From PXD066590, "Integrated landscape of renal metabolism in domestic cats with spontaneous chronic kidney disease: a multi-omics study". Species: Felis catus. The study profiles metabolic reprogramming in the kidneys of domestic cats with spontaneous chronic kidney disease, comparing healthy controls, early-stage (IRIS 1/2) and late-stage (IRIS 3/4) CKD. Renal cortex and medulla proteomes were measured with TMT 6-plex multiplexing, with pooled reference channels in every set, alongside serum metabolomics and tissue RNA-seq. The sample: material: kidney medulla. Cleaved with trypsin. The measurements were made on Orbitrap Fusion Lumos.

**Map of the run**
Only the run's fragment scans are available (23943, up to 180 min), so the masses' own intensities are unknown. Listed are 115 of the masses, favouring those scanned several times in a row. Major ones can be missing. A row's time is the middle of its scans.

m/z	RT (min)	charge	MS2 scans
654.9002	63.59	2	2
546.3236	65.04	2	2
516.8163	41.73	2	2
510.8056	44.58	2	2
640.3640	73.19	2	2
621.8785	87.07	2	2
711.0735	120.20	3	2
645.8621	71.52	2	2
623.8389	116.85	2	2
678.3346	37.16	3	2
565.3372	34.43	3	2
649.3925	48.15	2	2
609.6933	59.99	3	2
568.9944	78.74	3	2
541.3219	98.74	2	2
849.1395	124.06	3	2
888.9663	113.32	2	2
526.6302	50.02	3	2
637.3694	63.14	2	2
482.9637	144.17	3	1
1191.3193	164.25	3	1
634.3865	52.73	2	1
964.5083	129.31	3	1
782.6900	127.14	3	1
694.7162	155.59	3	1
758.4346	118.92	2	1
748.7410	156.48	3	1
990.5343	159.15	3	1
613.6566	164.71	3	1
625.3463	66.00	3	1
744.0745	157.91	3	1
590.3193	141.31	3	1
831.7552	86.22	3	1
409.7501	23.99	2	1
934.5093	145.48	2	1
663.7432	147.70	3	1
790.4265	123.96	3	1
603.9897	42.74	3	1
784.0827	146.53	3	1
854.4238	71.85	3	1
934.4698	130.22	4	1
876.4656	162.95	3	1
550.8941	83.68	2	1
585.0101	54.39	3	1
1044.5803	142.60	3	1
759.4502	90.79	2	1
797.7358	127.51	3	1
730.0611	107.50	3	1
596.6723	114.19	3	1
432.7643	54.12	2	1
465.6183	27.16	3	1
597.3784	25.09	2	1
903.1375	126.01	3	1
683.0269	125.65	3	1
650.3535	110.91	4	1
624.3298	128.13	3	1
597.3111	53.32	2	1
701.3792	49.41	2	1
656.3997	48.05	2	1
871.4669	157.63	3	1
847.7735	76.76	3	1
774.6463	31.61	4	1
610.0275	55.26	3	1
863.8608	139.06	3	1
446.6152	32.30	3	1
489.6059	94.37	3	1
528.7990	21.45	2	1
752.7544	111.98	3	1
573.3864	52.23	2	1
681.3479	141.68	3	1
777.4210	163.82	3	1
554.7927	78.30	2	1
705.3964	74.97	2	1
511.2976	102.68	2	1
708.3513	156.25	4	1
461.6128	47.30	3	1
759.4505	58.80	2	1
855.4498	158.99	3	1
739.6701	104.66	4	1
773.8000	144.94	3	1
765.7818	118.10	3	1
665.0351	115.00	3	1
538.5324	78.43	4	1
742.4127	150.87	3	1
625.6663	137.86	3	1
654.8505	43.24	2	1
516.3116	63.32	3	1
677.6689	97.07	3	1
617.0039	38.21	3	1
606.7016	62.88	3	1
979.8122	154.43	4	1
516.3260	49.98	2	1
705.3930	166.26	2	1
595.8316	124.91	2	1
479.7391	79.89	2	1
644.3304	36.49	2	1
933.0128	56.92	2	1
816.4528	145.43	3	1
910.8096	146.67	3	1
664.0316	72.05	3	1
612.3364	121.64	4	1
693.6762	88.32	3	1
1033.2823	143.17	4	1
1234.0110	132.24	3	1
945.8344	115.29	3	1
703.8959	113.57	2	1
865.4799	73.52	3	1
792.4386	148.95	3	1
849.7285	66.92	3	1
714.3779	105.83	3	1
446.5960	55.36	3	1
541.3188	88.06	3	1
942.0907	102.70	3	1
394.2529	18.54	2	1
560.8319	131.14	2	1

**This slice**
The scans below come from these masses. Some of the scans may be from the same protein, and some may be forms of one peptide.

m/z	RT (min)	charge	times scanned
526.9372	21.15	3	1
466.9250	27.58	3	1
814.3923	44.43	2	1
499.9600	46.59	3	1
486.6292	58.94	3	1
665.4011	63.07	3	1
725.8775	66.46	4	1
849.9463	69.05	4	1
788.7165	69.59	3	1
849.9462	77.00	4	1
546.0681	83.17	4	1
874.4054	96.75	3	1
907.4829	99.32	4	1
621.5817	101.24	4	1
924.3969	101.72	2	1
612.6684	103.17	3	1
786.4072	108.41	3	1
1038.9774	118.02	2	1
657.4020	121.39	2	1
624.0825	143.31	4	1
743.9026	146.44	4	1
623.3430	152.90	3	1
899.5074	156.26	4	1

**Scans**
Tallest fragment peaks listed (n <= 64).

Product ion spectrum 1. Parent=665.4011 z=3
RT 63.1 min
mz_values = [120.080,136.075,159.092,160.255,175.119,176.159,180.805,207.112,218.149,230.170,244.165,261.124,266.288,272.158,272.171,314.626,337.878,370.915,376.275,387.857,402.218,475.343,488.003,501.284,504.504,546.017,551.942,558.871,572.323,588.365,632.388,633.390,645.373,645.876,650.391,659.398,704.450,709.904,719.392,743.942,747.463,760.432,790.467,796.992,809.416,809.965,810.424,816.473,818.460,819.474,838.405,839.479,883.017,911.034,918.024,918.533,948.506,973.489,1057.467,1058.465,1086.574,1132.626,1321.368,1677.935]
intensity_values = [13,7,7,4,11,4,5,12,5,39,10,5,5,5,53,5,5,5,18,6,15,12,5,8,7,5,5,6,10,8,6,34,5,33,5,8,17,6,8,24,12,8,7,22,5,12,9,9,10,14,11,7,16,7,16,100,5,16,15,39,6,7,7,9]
Assignment: [TMT6plex]-GDVAFVK[TMT6plex]DQTVK[TMT6plex]
Match probability: 99%
From: Serotransferrin (TF, A0ABI7XZV6)
Annotated peaks: 120.080 Imm-F; 230.170 tag ion; 376.275 y1; 402.218 b2; 475.343 y2; 501.284 b3; 572.323 b4; 588.365 b7^2; 645.876 b8^2; 659.398 precursor-H2O^3; 704.450 y4; 709.904 b9^2; 719.392 b5; 747.463 y9^2; 760.432 b10^2; 790.467 a6; 796.992 y10^2; 809.965 b11^2; 818.460 b6; 819.474 y5

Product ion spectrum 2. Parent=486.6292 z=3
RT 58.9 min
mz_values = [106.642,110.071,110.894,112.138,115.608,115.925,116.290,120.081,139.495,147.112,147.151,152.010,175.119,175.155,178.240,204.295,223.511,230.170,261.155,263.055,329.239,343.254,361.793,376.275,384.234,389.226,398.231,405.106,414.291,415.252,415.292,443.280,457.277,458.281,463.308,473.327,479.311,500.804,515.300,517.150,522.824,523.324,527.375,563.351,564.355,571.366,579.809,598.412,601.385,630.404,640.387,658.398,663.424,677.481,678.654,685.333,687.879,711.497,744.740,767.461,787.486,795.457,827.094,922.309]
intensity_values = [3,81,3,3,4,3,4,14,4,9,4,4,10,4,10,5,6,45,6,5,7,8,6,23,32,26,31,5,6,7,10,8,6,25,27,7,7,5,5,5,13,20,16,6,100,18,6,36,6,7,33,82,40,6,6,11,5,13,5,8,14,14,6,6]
Assignment: [TMT6plex]-IDLSHVTSK[TMT6plex]
Match probability: 99%
From: Microtubule-associated protein (MAP2, A0ABI7YUH5)
Annotated peaks: 110.071 Imm-H; 230.170 tag ion; 343.254 b1; 376.275 y1; 389.226 b5-H2O^2; 398.231 b5^2; 458.281 b2; 463.308 y2; 500.804 y7^2; 564.355 y3; 571.366 b3; 630.404 a4; 640.387 b4-H2O; 658.398 b4; 663.424 y4; 767.461 a5; 795.457 b5

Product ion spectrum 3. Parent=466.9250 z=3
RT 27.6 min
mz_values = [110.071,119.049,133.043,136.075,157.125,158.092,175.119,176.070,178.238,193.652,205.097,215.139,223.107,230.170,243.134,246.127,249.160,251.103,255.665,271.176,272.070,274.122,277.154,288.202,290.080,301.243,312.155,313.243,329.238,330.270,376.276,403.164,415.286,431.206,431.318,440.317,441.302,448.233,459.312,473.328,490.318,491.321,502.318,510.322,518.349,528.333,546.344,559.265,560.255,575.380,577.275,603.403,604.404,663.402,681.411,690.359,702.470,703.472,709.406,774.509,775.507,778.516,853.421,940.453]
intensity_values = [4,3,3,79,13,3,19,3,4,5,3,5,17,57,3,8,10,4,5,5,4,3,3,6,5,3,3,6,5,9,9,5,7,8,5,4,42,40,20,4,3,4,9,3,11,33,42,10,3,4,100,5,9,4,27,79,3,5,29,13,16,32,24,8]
Assignment: K[TMT6plex]TSYLEC[Carbamidomethyl]IR
Match probability: 95%
From: Serotransferrin (TF, A0ABI7XZV6)
Annotated peaks: 133.043 Imm-C(cam); 136.075 Imm-Y; 158.092 y1-NH3; 175.119 y1; 215.139 internal-LE-CO; 223.107 internal-SY-CO; 230.170 tag ion; 243.134 internal-LE; 246.127 internal-C[Carbamidomethyl]I-CO; 249.160 internal-YL-CO; 251.103 internal-SY; 271.176 y2-NH3; 272.070 internal-EC[Carbamidomethyl]-H2O; 274.122 internal-C[Carbamidomethyl]I; 277.154 internal-YL; 288.202 y2; 290.080 internal-EC[Carbamidomethyl]; 330.270 a1; 403.164 internal-LEC[Carbamidomethyl]; 431.206 y3-NH3; 431.318 a2; 441.302 b2-H2O; 448.233 y3; 459.312 b2; 518.349 a3; 528.333 b3-H2O; 546.344 b3; 559.265 y4-H2O; 577.275 y4; 681.411 a4; 690.359 y5; 709.406 b4; 853.421 y6; 940.453 y7

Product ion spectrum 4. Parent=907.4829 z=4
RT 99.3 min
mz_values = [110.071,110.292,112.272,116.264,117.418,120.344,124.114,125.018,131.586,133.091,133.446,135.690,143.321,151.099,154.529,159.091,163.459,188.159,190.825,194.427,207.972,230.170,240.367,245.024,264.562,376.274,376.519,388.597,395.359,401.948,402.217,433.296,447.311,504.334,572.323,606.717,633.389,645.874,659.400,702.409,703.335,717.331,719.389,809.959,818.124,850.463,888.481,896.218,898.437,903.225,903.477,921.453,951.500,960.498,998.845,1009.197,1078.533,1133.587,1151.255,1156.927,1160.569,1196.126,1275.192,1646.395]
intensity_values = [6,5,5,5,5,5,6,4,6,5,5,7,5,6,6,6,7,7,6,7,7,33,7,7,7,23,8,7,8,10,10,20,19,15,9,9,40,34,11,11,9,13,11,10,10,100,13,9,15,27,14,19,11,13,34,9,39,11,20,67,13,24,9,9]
Relative to scan 1, this peptide measures about 1632.72 Da heavier. The peaks in common include that scan's b2, b4, b5, b8^2, b11^2 and y1.
Assignment: [TMT6plex]-GDVAFVK[TMT6plex]DQTVK[TMT6plex]ENTGGN[Deamidated]NSEDWAK[TMT6plex]
Match probability: 55%
Close rivals: [TMT6plex]-GDVAFVK[TMT6plex]DQTVK[TMT6plex]EN[Deamidated]TGGNNSEDWAK[TMT6plex] 30%; [TMT6plex]-GDVAFVK[TMT6plex]DQTVK[TMT6plex]ENTGGNN[Deamidated]SEDWAK[TMT6plex] 5%
The doubt is over which residue is modified.
From: Serotransferrin (TF, A0ABI7XZV6)
Annotated peaks, taking the likeliest candidate: 159.091 Imm-W; 230.170 tag ion; 376.274 y1; 402.217 b2; 447.311 y2; 572.323 b4; 633.389 y3; 645.874 b8^2; 659.400 b12^3; 702.409 b13^3; 719.389 b5; 809.959 b11^2; 850.463 b18^3; 888.481 b19^3; 903.225 precursor-NH3^4; 903.477 precursor-NH3^4 iso1; 960.498 b21^3; 998.845 b22^3; 1078.533 y7; 1160.569 y17-NH3^2; 1275.192 b18^2

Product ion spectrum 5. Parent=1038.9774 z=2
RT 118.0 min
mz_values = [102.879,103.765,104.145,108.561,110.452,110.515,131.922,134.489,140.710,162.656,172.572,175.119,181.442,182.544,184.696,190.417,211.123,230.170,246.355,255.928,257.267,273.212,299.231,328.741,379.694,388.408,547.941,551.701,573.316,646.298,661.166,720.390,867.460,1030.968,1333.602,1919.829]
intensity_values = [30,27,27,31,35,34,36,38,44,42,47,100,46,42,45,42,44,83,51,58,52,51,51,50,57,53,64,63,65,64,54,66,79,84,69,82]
Assignment: [TMT6plex]-AASNFFMSSC[Carbamidomethyl]VPC[Carbamidomethyl]VDR
Match probability: 90%
From: Serotransferrin (TF, A0ABI7XZV6)
Annotated peaks: 175.119 y1; 230.170 tag ion; 273.212 a1; 573.316 b4; 646.298 y5; 720.390 b5; 867.460 b6

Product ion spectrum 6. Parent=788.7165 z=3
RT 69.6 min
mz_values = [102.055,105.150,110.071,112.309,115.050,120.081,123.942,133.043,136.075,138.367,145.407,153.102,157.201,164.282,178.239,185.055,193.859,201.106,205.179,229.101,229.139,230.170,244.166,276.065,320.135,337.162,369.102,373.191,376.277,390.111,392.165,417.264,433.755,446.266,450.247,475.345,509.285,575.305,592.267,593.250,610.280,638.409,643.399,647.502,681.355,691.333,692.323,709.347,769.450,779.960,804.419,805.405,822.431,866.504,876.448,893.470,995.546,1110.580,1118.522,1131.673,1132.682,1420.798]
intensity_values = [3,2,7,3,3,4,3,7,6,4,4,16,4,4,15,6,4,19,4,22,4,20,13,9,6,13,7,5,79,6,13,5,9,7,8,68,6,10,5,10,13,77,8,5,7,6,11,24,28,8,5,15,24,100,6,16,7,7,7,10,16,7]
Assignment: QAHLC[Carbamidomethyl]VLASNC[Carbamidomethyl]DEPMYVK[TMT6plex]
Match probability: 99%
From: 40S ribosomal protein S12 (RPS12, A0ABI7X6L4)
Annotated peaks: 102.055 Imm-E; 110.071 Imm-H; 133.043 Imm-C(cam); 136.075 Imm-Y; 201.106 internal-PM-CO; 229.101 internal-PM; 230.170 tag ion; 276.065 internal-C[Carbamidomethyl]D; 320.135 b3-NH3; 337.162 b3; 373.191 internal-LC[Carbamidomethyl]V; 376.277 y1; 390.111 internal-NC[Carbamidomethyl]D; 392.165 internal-PMY; 433.755 y5^2; 450.247 b4; 475.345 y2; 592.267 b5-H2O; 593.250 b5-NH3; 610.280 b5; 638.409 y3; 681.355 a6; 691.333 b6-H2O; 692.323 b6-NH3; 709.347 b6; 769.450 y4; 804.419 b7-H2O; 805.405 b7-NH3; 822.431 b7; 866.504 y5; 876.448 b8-NH3; 893.470 b8; 995.546 y6; 1110.580 y7

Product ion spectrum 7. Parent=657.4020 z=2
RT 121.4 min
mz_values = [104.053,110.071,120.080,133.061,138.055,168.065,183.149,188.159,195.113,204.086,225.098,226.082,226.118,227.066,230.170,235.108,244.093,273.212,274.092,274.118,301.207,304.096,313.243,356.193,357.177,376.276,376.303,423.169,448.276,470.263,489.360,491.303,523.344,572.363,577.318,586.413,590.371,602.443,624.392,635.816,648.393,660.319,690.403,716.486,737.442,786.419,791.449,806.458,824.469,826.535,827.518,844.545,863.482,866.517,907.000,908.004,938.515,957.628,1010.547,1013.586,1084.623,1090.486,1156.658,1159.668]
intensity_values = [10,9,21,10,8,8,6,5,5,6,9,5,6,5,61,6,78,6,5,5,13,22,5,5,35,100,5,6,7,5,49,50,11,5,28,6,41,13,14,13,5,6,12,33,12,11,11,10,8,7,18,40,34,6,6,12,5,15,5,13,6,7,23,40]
Assignment: DQLIQNLLK[TMT6plex]
Match probability: 99%
From: L-lactate dehydrogenase (LDHA, A0ABI7YCM0)
Annotated peaks: 226.082 b2-H2O; 227.066 b2-NH3; 230.170 tag ion; 244.093 b2; 356.193 internal-IQN; 357.177 b3; 376.276 y1; 470.263 b4; 489.360 y2; 602.443 y3; 648.393 precursor-H2O^2; 716.486 y4; 827.518 y5-NH3; 844.545 y5; 957.628 y6

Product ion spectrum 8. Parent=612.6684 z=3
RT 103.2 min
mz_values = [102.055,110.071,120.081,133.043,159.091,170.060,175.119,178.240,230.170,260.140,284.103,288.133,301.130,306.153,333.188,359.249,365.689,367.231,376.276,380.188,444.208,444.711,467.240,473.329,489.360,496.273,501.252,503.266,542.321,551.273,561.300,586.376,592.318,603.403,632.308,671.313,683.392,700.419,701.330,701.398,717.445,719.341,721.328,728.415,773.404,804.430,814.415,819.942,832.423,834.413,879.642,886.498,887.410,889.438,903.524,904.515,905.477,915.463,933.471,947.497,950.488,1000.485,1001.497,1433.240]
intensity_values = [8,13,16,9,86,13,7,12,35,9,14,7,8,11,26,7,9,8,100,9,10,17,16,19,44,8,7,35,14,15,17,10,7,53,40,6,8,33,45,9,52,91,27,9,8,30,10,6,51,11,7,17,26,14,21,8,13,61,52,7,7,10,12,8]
Assignment: [TMT6plex]-SADESLTWNNLK[TMT6plex]
Match probability: 99%
From: Serotransferrin (TF, A0ABI7XZV6)
Annotated peaks: 102.055 Imm-E; 159.091 Imm-W; 230.170 tag ion; 260.140 internal-TW-CO; 288.133 internal-TW; 301.130 internal-WN; 359.249 y1-NH3; 376.276 y1; 489.360 y2; 503.266 b3; 586.376 y3-NH3; 603.403 y3; 632.308 b4; 700.419 y4-NH3; 701.330 b5-H2O; 717.445 y4; 719.341 b5; 804.430 a6; 814.415 b6-H2O; 832.423 b6; 886.498 y5-NH3; 903.524 y5; 905.477 a7; 915.463 b7-H2O; 933.471 b7

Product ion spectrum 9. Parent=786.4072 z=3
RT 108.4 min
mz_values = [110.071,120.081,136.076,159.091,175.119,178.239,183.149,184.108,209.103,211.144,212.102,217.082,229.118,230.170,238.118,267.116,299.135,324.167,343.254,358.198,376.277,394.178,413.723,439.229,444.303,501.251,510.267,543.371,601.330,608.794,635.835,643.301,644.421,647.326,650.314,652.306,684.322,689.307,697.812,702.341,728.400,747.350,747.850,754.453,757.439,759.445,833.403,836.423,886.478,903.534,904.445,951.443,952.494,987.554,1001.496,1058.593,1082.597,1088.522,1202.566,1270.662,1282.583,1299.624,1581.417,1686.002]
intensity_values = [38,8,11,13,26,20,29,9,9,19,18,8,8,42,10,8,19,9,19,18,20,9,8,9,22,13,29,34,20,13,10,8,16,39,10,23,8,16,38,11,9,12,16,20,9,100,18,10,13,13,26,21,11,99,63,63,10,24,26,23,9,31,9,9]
Assignment: [TMT6plex]-LTVTDLDAPNSPAWHATYR
Match probability: 99%
From: Cadherin domain-containing protein (CDH3, A0ABI7W1L3)
Annotated peaks: 110.071 Imm-H; 136.076 Imm-Y; 159.091 Imm-W; 175.119 y1; 184.108 internal-PN-CO; 209.103 internal-HA; 212.102 internal-PN; 217.082 internal-TD; 229.118 internal-DL; 230.170 tag ion; 299.135 internal-PNS; 324.167 y5^2; 343.254 b1; 439.229 y3; 444.303 b2; 501.251 y8^2; 510.267 y4; 543.371 b3; 644.421 b4; 647.326 y5; 650.314 y11^2; 759.445 b5; 833.403 y6; 904.445 y7; 987.554 b7; 1001.496 y8; 1058.593 b8; 1088.522 y9; 1202.566 y10; 1299.624 y11

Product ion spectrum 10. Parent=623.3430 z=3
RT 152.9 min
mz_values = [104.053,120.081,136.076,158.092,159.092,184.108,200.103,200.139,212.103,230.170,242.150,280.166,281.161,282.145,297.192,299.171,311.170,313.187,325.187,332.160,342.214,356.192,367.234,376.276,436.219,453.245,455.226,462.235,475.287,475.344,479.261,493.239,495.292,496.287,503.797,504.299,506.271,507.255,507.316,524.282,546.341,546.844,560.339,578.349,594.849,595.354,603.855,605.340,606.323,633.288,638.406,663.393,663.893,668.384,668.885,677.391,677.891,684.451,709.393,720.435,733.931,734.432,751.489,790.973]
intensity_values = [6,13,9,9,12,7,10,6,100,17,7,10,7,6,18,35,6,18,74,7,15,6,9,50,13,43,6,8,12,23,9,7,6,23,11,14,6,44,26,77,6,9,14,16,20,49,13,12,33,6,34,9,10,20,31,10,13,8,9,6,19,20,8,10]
Assignment: NALPSFVSDWLYVK[TMT6plex]
Match probability: 85%
From: Flavin-containing monooxygenase (LOC101086441, A0ABI7WA93)
Annotated peaks: 120.081 Imm-F; 136.076 Imm-Y; 158.092 a2; 159.092 Imm-W; 230.170 tag ion; 281.161 b3-H2O; 282.145 b3-NH3; 299.171 b3; 376.276 y1; 475.344 y2; 638.406 y3; 751.489 y4

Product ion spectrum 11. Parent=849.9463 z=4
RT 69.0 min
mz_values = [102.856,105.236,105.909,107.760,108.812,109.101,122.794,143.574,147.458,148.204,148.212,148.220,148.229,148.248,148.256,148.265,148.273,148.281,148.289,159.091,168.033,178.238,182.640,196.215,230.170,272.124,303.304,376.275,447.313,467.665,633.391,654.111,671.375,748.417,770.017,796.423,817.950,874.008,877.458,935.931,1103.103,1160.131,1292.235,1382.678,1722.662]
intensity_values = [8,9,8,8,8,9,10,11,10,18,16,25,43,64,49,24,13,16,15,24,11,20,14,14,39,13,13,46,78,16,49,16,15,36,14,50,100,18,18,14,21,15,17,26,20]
Assignment: GDVAFVK[TMT6plex]DQTVK[TMT6plex]ENTGGNNSEDWAK[TMT6plex]
Match probability: 90%
From: Serotransferrin (TF, A0ABI7XZV6)
Annotated peaks: 159.091 Imm-W; 230.170 tag ion; 272.124 b3; 376.275 y1; 447.313 y2; 633.391 y3; 748.417 y4; 874.008 b12^2; 877.458 y5; 1103.103 b17^2; 1160.131 b18^2; 1382.678 b22^2

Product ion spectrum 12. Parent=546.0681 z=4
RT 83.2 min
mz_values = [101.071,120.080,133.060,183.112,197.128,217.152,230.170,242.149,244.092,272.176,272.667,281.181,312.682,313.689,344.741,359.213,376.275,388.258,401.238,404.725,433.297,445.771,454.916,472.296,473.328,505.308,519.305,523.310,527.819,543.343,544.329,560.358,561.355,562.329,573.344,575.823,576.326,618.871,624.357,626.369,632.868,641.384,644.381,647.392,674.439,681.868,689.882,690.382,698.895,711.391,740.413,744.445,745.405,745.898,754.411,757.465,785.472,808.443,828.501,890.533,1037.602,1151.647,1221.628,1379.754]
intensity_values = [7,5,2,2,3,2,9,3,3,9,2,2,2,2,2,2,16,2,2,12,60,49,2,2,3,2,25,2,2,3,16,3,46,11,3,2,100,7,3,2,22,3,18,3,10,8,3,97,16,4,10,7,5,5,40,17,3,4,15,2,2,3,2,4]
Assignment: [TMT6plex]-K[TMT6plex]TSDFNLDQLQGK[TMT6plex]
Match probability: 99%
From: Serotransferrin (TF, A0ABI7XZV6)
Annotated peaks: 101.071 Imm-Q; 120.080 Imm-F; 217.152 y2^2; 230.170 tag ion; 242.149 internal-QL; 244.092 internal-DQ; 272.667 y3-NH3^2; 281.181 y3^2; 344.741 b2^2; 376.275 y1; 388.258 b3^2; 433.297 y2; 445.771 b4^2; 519.305 b5^2; 543.343 y3-H2O; 544.329 y3-NH3; 561.355 y3; 576.326 b6^2; 624.357 b7-NH3^2; 632.868 b7^2; 674.439 y4; 681.868 b8-NH3^2; 690.382 b8^2; 745.405 b9-H2O^2; 745.898 b9-NH3^2; 754.411 b9^2; 785.472 y5-NH3; 890.533 b4; 1037.602 b5; 1151.647 b6; 1379.754 b8
Another precursor seems to contribute: [TMT6plex]-EITALAPSTM[Oxidation]K[TMT6plex] (3+), giving 472.296 b2; 523.310 y2; 573.344 b3; 644.381 b4; 711.391 y4; 757.465 b5; 808.443 y5; 828.501 b6

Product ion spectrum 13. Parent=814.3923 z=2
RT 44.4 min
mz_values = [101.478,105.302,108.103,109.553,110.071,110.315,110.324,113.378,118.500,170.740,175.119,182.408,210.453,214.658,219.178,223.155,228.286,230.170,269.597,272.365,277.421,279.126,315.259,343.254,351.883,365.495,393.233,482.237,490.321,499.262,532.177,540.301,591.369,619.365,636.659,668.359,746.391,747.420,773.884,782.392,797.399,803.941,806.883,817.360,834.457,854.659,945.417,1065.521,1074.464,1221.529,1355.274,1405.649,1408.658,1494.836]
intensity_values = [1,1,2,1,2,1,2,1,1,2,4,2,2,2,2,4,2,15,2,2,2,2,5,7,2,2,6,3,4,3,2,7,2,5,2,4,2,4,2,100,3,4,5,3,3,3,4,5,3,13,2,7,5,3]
Assignment: [TMT6plex]-IFEQSC[Carbamidomethyl]APGSM[Oxidation]R
Match probability: 90%
From: Serotransferrin (TF, A0ABI7XZV6)
Annotated peaks: 175.119 y1; 230.170 tag ion; 315.259 a1; 343.254 b1; 490.321 b2; 499.262 y5-CH4SO; 591.369 a3; 619.365 b3; 747.420 b4; 782.392 precursor-CH4SO^2; 817.360 y8-CH4SO; 834.457 b5; 945.417 y9-CH4SO; 1065.521 b7; 1074.464 y10-CH4SO; 1221.529 y11-CH4SO

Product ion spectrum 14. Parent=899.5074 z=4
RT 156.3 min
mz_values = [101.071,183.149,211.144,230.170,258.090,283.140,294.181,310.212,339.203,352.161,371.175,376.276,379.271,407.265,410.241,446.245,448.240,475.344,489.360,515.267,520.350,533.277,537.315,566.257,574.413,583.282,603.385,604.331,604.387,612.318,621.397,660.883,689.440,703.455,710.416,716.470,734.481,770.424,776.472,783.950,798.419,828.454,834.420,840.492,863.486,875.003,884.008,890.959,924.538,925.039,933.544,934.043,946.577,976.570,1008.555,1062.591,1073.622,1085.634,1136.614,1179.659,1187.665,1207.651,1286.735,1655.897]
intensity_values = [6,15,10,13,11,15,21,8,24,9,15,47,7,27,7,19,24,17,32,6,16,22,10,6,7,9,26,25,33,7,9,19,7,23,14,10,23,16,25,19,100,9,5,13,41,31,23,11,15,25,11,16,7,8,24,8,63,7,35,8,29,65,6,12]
Assignment: [TMT6plex]-GLYGIK[TMT6plex]DDVFLSVPC[Carbamidomethyl]ILGQN[Deamidated]GISDVVK[TMT6plex]
Match probability: 85%
From: L-lactate dehydrogenase (LDHA, A0ABI7YCM0)
Annotated peaks: 101.071 Imm-Q; 230.170 tag ion; 371.175 internal-PC[Carbamidomethyl]I; 376.276 y1; 475.344 y2; 574.413 y3; 660.883 b8^2; 689.440 y4; 710.416 b9^2; 776.472 y5; 783.950 b10^2; 840.492 b11^2; 875.003 b12-H2O^2; 884.008 b12^2; 924.538 b13-H2O^2; 925.039 b13-H2O^2 iso1; 933.544 b13^2; 934.043 b13^2 iso1; 946.577 y7

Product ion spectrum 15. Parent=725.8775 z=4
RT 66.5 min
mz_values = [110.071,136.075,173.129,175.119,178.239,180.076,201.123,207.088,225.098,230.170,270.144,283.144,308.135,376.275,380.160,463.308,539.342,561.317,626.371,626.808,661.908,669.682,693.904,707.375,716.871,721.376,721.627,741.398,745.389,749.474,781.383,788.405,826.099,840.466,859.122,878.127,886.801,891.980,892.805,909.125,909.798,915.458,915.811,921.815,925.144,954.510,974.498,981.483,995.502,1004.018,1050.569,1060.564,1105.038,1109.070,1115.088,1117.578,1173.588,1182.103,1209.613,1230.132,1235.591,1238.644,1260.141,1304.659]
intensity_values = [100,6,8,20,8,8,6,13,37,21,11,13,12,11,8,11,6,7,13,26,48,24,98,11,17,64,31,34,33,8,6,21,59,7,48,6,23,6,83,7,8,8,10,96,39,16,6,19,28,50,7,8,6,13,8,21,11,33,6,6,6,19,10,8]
Assignment: HSTVLENLPNK[TMT6plex]ADRDQYELLC[Carbamidomethyl]R
Match probability: 99%
From: Serotransferrin (TF, A0ABI7XZV6)
Annotated peaks: 110.071 Imm-H; 136.075 Imm-Y; 173.129 internal-TV-CO; 175.119 y1; 201.123 internal-TV; 207.088 b2-H2O; 225.098 b2; 230.170 tag ion; 308.135 b3-H2O; 561.317 y4; 626.808 y9^2; 669.682 y14^3; 707.375 y15^3; 721.376 precursor-H2O^4; 721.627 precursor-NH3^4; 745.389 y16^3; 781.383 b7; 788.405 y17^3; 826.099 y18^3; 859.122 y19^3; 892.805 y20^3; 921.815 y21^3; 974.498 b9-NH3; 981.483 y7; 995.502 y14-NH3^2; 1004.018 y14^2; 1060.564 y15^2; 1109.070 y16-NH3^2; 1117.578 y16^2; 1173.588 y17-NH3^2; 1182.103 y17^2; 1230.132 y18-NH3^2; 1235.591 y9-NH3; 1238.644 y18^2

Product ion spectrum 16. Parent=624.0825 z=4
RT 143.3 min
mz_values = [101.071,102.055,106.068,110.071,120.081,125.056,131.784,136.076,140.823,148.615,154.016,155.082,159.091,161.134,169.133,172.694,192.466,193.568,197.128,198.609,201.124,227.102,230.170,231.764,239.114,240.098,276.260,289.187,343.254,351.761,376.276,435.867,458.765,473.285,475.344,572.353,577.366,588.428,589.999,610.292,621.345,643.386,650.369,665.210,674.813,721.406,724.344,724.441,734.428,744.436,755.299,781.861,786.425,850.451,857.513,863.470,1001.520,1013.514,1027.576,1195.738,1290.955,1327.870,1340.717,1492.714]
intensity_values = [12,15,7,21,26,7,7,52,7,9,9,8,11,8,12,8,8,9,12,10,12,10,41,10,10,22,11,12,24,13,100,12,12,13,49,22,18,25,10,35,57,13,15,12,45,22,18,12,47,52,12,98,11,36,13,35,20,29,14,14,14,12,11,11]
Assignment: [TMT6plex]-IPHFGYC[Carbamidomethyl]DEVDLTELVK[TMT6plex]
Match probability: 99%
From: Dihydrolipoamide acetyltransferase component of pyruvate dehydrogenase complex (DBT, A0ABI7YYP4)
Annotated peaks: 102.055 Imm-E; 110.071 Imm-H; 120.081 Imm-F; 136.076 Imm-Y; 230.170 tag ion; 289.187 b3^2; 343.254 b1; 376.276 y1; 475.344 y2; 577.366 b3; 588.428 y3; 610.292 b8^2; 674.813 b9^2; 724.344 b10^2; 724.441 b4; 781.861 b11^2

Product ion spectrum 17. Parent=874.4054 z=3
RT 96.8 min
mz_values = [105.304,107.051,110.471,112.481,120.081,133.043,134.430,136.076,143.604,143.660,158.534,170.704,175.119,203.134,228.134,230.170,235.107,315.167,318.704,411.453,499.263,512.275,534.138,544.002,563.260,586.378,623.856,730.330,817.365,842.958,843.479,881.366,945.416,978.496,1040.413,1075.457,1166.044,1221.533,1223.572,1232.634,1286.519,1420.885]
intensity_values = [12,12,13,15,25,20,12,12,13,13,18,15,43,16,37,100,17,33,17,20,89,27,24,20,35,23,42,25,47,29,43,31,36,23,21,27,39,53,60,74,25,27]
Assignment: INSC[Carbamidomethyl]EFDK[TMT6plex]IFEQSC[Carbamidomethyl]AP[Oxidation]GSMR
Match probability: 40%
Close rivals: INSC[Carbamidomethyl]EFDK[TMT6plex]IFEQSC[Carbamidomethyl]APGSM[Oxidation]R 30%
The doubt is over which residue is modified.
From: Serotransferrin (TF, A0ABI7XZV6), if the peptide is right
Annotated peaks, taking the likeliest candidate: 120.081 Imm-F; 133.043 Imm-C(cam); 175.119 y1; 228.134 b2; 230.170 tag ion; 315.167 b3; 563.260 y5; 586.378 internal-DK[TMT6plex]I; 881.366 y8

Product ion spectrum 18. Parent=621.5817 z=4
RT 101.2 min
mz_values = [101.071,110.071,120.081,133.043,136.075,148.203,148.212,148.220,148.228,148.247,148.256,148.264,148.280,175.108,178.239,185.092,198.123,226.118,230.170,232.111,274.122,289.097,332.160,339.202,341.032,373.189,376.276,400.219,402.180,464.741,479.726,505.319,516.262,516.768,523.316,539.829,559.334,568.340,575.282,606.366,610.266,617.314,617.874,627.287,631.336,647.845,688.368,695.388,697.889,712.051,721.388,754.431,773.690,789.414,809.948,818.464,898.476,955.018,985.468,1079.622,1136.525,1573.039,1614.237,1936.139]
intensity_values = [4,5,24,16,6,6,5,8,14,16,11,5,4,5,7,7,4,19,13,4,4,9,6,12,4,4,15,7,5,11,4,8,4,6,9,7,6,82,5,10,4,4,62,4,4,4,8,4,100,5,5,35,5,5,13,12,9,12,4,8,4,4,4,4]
Assignment: TTFPQLC[Carbamidomethyl]QLC[Carbamidomethyl]VGK[TMT6plex]DTEK[TMT6plex]
Match probability: 99%
From: Serotransferrin (TF, A0ABI7XZV6)
Annotated peaks: 101.071 Imm-Q; 120.081 Imm-F; 133.043 Imm-C(cam); 175.108 a2; 185.092 b2-H2O; 198.123 internal-PQ-CO; 226.118 internal-PQ; 230.170 tag ion; 274.122 internal-LC[Carbamidomethyl]; 289.097 internal-C[Carbamidomethyl]Q; 332.160 b3-H2O; 339.202 internal-PQL; 373.189 internal-FPQ; 376.276 y1; 402.180 internal-QLC[Carbamidomethyl]; 505.319 y2; 539.829 y5^2; 559.334 y6-H2O^2; 568.340 y6^2; 575.282 b5; 606.366 y3; 617.874 y7^2; 688.368 b6; 697.889 y8^2; 712.051 y14^3; 721.388 y4; 754.431 y9^2; 809.948 y10-NH3^2; 818.464 y10^2; 898.476 y11^2; 955.018 y12^2

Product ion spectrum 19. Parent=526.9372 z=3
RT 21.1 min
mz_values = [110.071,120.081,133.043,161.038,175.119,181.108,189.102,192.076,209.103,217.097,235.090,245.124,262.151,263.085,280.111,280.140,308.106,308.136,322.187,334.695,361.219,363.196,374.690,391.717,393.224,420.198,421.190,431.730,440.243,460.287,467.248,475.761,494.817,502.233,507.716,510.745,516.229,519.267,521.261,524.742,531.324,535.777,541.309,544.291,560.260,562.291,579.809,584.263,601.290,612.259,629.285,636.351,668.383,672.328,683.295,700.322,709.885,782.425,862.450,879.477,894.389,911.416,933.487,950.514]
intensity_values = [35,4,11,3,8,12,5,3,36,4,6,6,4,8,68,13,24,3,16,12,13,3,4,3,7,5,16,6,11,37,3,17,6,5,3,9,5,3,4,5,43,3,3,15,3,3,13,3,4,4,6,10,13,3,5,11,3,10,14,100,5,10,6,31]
Assignment: C[Carbamidomethyl]FLAHAPNHAVVSR
Match probability: 99%
From: Serotransferrin (TF, A0ABI7XZV6)
Annotated peaks: 110.071 Imm-H; 120.081 Imm-F; 133.043 a1; 175.119 y1; 181.108 internal-AH-CO; 209.103 internal-AH; 245.124 y2-NH3; 262.151 y2; 280.111 a2; 280.140 internal-AHA; 308.106 b2; 322.187 internal-LAH; 334.695 y6^2; 361.219 y3; 391.717 y7^2; 393.224 internal-LAHA; 420.198 internal-HAPN; 421.190 b3; 431.730 y8-NH3^2; 440.243 y8^2; 460.287 y4; 467.248 y9-NH3^2; 475.761 y9^2; 516.229 b9-NH3^2; 519.267 internal-PNHAV; 521.261 precursor-NH3^3; 524.742 b9^2; 531.324 y5; 535.777 y10-NH3^2; 544.291 y10^2; 560.260 b10^2; 579.809 y11^2; 601.290 a5; 629.285 b5; 636.351 y12^2; 668.383 y6; 672.328 a6; 700.322 b6; 709.885 y13^2; 782.425 y7; 862.450 y8-NH3; 879.477 y8; 894.389 b8-NH3; 911.416 b8; 933.487 y9-NH3; 950.514 y9

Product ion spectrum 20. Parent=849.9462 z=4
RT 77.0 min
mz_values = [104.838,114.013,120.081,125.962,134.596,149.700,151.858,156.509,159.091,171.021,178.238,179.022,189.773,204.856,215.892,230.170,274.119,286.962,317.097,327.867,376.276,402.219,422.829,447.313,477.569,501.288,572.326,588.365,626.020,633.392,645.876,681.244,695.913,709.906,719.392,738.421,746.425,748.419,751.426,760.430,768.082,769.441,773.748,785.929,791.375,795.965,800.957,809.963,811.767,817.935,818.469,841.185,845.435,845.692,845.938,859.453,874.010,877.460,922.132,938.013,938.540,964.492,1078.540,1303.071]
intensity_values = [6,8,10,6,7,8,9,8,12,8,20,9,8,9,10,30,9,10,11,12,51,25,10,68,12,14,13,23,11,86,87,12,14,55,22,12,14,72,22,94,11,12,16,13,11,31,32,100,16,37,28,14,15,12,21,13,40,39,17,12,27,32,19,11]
Same precursor as scan 11, but 8 min later. Shared peaks include that scan's b12^2, y1, y2, y3, y4 and y5.
Assignment: GDVAFVK[TMT6plex]DQTVK[TMT6plex]ENTGGNNSEDWAK[TMT6plex]
Match probability: 90%
From: Serotransferrin (TF, A0ABI7XZV6)
Annotated peaks: 120.081 Imm-F; 159.091 Imm-W; 230.170 tag ion; 376.276 y1; 447.313 y2; 626.020 b13^3; 633.392 y3; 748.419 y4; 773.748 b18^3; 811.767 b19^3; 845.692 precursor-NH3^4; 845.938 precursor-NH3^4 iso1; 859.453 y5-H2O; 874.010 b12^2; 877.460 y5; 922.132 b22^3; 938.540 b13^2; 964.492 y6; 1078.540 y7

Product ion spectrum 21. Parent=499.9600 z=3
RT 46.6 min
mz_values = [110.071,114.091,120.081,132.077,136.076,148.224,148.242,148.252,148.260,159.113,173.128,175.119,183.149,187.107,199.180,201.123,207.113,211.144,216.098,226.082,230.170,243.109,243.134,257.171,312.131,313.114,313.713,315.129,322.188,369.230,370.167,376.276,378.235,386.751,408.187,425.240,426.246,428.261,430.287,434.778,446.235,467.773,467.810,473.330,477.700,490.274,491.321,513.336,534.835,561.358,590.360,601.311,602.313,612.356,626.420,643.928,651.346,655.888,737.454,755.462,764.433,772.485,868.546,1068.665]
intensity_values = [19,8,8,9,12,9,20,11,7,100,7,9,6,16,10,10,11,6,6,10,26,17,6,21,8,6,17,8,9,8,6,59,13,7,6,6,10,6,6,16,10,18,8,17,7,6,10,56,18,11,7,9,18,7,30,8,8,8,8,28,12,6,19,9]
Assignment: [TMT6plex]-VTVPENIPVGSR picked at isotope +1
Match probability: 20%
Close rivals: [TMT6plex]-SIPVEDNHK[TMT6plex] picked at isotope +1 15%
Another sequence also explains some of the peaks.
From: Cadherin domain-containing protein (A0ABI8AD50), if the peptide is right
Annotated peaks, taking the likeliest candidate: 175.119 y1; 230.170 tag ion; 430.287 b2; 626.420 b4; 755.462 b5

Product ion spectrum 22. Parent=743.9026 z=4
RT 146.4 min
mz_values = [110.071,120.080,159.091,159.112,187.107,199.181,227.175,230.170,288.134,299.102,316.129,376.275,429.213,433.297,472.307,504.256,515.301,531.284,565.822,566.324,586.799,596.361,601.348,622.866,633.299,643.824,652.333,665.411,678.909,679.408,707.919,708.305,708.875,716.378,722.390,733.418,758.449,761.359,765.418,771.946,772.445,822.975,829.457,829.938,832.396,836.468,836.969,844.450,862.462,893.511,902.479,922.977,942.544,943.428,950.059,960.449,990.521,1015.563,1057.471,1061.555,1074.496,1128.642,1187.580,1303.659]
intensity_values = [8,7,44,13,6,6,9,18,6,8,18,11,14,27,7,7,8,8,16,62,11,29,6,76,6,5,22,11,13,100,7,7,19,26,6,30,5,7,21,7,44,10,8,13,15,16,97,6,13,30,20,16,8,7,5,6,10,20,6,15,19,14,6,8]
Assignment: SVGGK[TMT6plex]EDLIWELLNQAQEHYGK[TMT6plex]
Match probability: 99%
From: Serotransferrin (TF, A0ABI7XZV6)
Annotated peaks: 110.071 Imm-H; 159.091 Imm-W; 159.112 a2; 187.107 b2; 230.170 tag ion; 376.275 y1; 429.213 internal-IWE; 433.297 y2; 472.307 internal-GGK[TMT6plex]; 531.284 y7^2; 586.799 y8-NH3^2; 596.361 y3; 601.348 internal-GGK[TMT6plex]E; 643.824 y9-NH3^2; 652.333 y9^2; 708.875 y10^2; 722.390 b11^2; 733.418 y4; 765.418 y11^2; 829.938 y12^2; 844.450 y5-H2O; 862.462 y5; 902.479 b7; 922.977 y13^2; 990.521 y6; 1015.563 b8; 1061.555 y7; 1128.642 b9; 1303.659 y9

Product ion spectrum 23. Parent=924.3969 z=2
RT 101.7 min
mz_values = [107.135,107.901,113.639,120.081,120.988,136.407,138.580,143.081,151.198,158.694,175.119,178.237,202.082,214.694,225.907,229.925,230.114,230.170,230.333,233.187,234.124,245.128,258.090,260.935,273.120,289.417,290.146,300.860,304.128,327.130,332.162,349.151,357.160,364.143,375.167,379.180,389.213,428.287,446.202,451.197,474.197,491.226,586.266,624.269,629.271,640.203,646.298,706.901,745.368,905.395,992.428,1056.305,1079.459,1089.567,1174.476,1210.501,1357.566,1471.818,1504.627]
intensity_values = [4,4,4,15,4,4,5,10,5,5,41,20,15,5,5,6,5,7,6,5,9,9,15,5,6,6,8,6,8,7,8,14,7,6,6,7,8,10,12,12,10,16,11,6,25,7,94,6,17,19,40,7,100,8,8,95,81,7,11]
Against scan 5, this peptide measures about 229.16 Da lighter. The peaks in common include scan 5's y1 and y5. Moved by the same mass: scan 5's b5 to 491.226.
Assignment: AASNFFMSSC[Carbamidomethyl]VPC[Carbamidomethyl]VDR
Match probability: 99%
From: Serotransferrin (TF, A0ABI7XZV6)
Annotated peaks: 120.081 Imm-F; 143.081 b2; 175.119 y1; 202.082 internal-SN; 230.114 b3; 258.090 internal-PC[Carbamidomethyl]; 273.120 y2-NH3; 290.146 y2; 327.130 b4-NH3; 349.151 internal-SNF; 357.160 internal-C[Carbamidomethyl]VP; 389.213 y3; 474.197 b5-NH3; 491.226 b5; 629.271 y5-NH3; 646.298 y5; 745.368 y6; 905.395 y7; 992.428 y8; 1079.459 y9; 1210.501 y10; 1357.566 y11; 1504.627 y12

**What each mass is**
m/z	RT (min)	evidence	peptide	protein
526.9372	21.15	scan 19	C[Carbamidomethyl]FLAHAPNHAVVSR	Serotransferrin (A0ABI7XZV6)
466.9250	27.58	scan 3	K[TMT6plex]TSYLEC[Carbamidomethyl]IR	Serotransferrin (A0ABI7XZV6)
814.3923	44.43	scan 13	[TMT6plex]-IFEQSC[Carbamidomethyl]APGSM[Oxidation]R	Serotransferrin (A0ABI7XZV6)
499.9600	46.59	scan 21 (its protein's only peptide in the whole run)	[TMT6plex]-VTVPENIPVGSR picked at isotope +1 (only a guess)	Cadherin domain-containing protein (A0ABI8AD50), if the peptide is right (rests on one peptide)
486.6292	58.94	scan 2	[TMT6plex]-IDLSHVTSK[TMT6plex]	MAP2
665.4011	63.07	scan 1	[TMT6plex]-GDVAFVK[TMT6plex]DQTVK[TMT6plex]	Serotransferrin (A0ABI7XZV6)
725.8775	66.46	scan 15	HSTVLENLPNK[TMT6plex]ADRDQYELLC[Carbamidomethyl]R	Serotransferrin (A0ABI7XZV6)
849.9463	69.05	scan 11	GDVAFVK[TMT6plex]DQTVK[TMT6plex]ENTGGNNSEDWAK[TMT6plex]	Serotransferrin (A0ABI7XZV6)
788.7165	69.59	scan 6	QAHLC[Carbamidomethyl]VLASNC[Carbamidomethyl]DEPMYVK[TMT6plex]	RPS12
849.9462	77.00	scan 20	GDVAFVK[TMT6plex]DQTVK[TMT6plex]ENTGGNNSEDWAK[TMT6plex]	Serotransferrin (A0ABI7XZV6)
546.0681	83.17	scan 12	[TMT6plex]-K[TMT6plex]TSDFNLDQLQGK[TMT6plex]	Serotransferrin (A0ABI7XZV6)
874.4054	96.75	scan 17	INSC[Carbamidomethyl]EFDK[TMT6plex]IFEQSC[Carbamidomethyl]AP[Oxidation]GSMR (only a guess)	Serotransferrin (A0ABI7XZV6), if the peptide is right
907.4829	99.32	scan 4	[TMT6plex]-GDVAFVK[TMT6plex]DQTVK[TMT6plex]ENTGGN[Deamidated]NSEDWAK[TMT6plex] (site uncertain)	Serotransferrin (A0ABI7XZV6)
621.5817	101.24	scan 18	TTFPQLC[Carbamidomethyl]QLC[Carbamidomethyl]VGK[TMT6plex]DTEK[TMT6plex]	Serotransferrin (A0ABI7XZV6)
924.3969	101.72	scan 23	AASNFFMSSC[Carbamidomethyl]VPC[Carbamidomethyl]VDR	Serotransferrin (A0ABI7XZV6)
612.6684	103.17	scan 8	[TMT6plex]-SADESLTWNNLK[TMT6plex]	Serotransferrin (A0ABI7XZV6)
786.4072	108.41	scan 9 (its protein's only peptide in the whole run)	[TMT6plex]-LTVTDLDAPNSPAWHATYR	CDH3 (rests on one peptide)
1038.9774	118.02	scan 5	[TMT6plex]-AASNFFMSSC[Carbamidomethyl]VPC[Carbamidomethyl]VDR	Serotransferrin (A0ABI7XZV6)
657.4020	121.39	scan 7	DQLIQNLLK[TMT6plex]	LDHA
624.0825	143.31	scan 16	[TMT6plex]-IPHFGYC[Carbamidomethyl]DEVDLTELVK[TMT6plex]	DBT
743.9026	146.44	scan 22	SVGGK[TMT6plex]EDLIWELLNQAQEHYGK[TMT6plex]	Serotransferrin (A0ABI7XZV6)
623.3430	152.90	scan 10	NALPSFVSDWLYVK[TMT6plex]	Flavin-containing monooxygenase (A0ABI7WA93)
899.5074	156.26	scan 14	[TMT6plex]-GLYGIK[TMT6plex]DDVFLSVPC[Carbamidomethyl]ILGQN[Deamidated]GISDVVK[TMT6plex]	LDHA

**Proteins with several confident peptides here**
- Scans 1, 3, 4, 5, 8, 11, 12, 13, 15, 18, 19, 20, 22 and 23: 11 peptides of Serotransferrin (TF, A0ABI7XZV6). These scans cover residues 61-69, 122-134, 168-200, 231-252, 279-300, 460-471, 505-516, 557-581 and 606-619 of its 708 residues. Scan 17 may belong here too.
- Scans 7 and 14: 2 peptides of L-lactate dehydrogenase (LDHA, A0ABI7YCM0). These scans cover residues 35-43 and 308-334 of its 361 residues.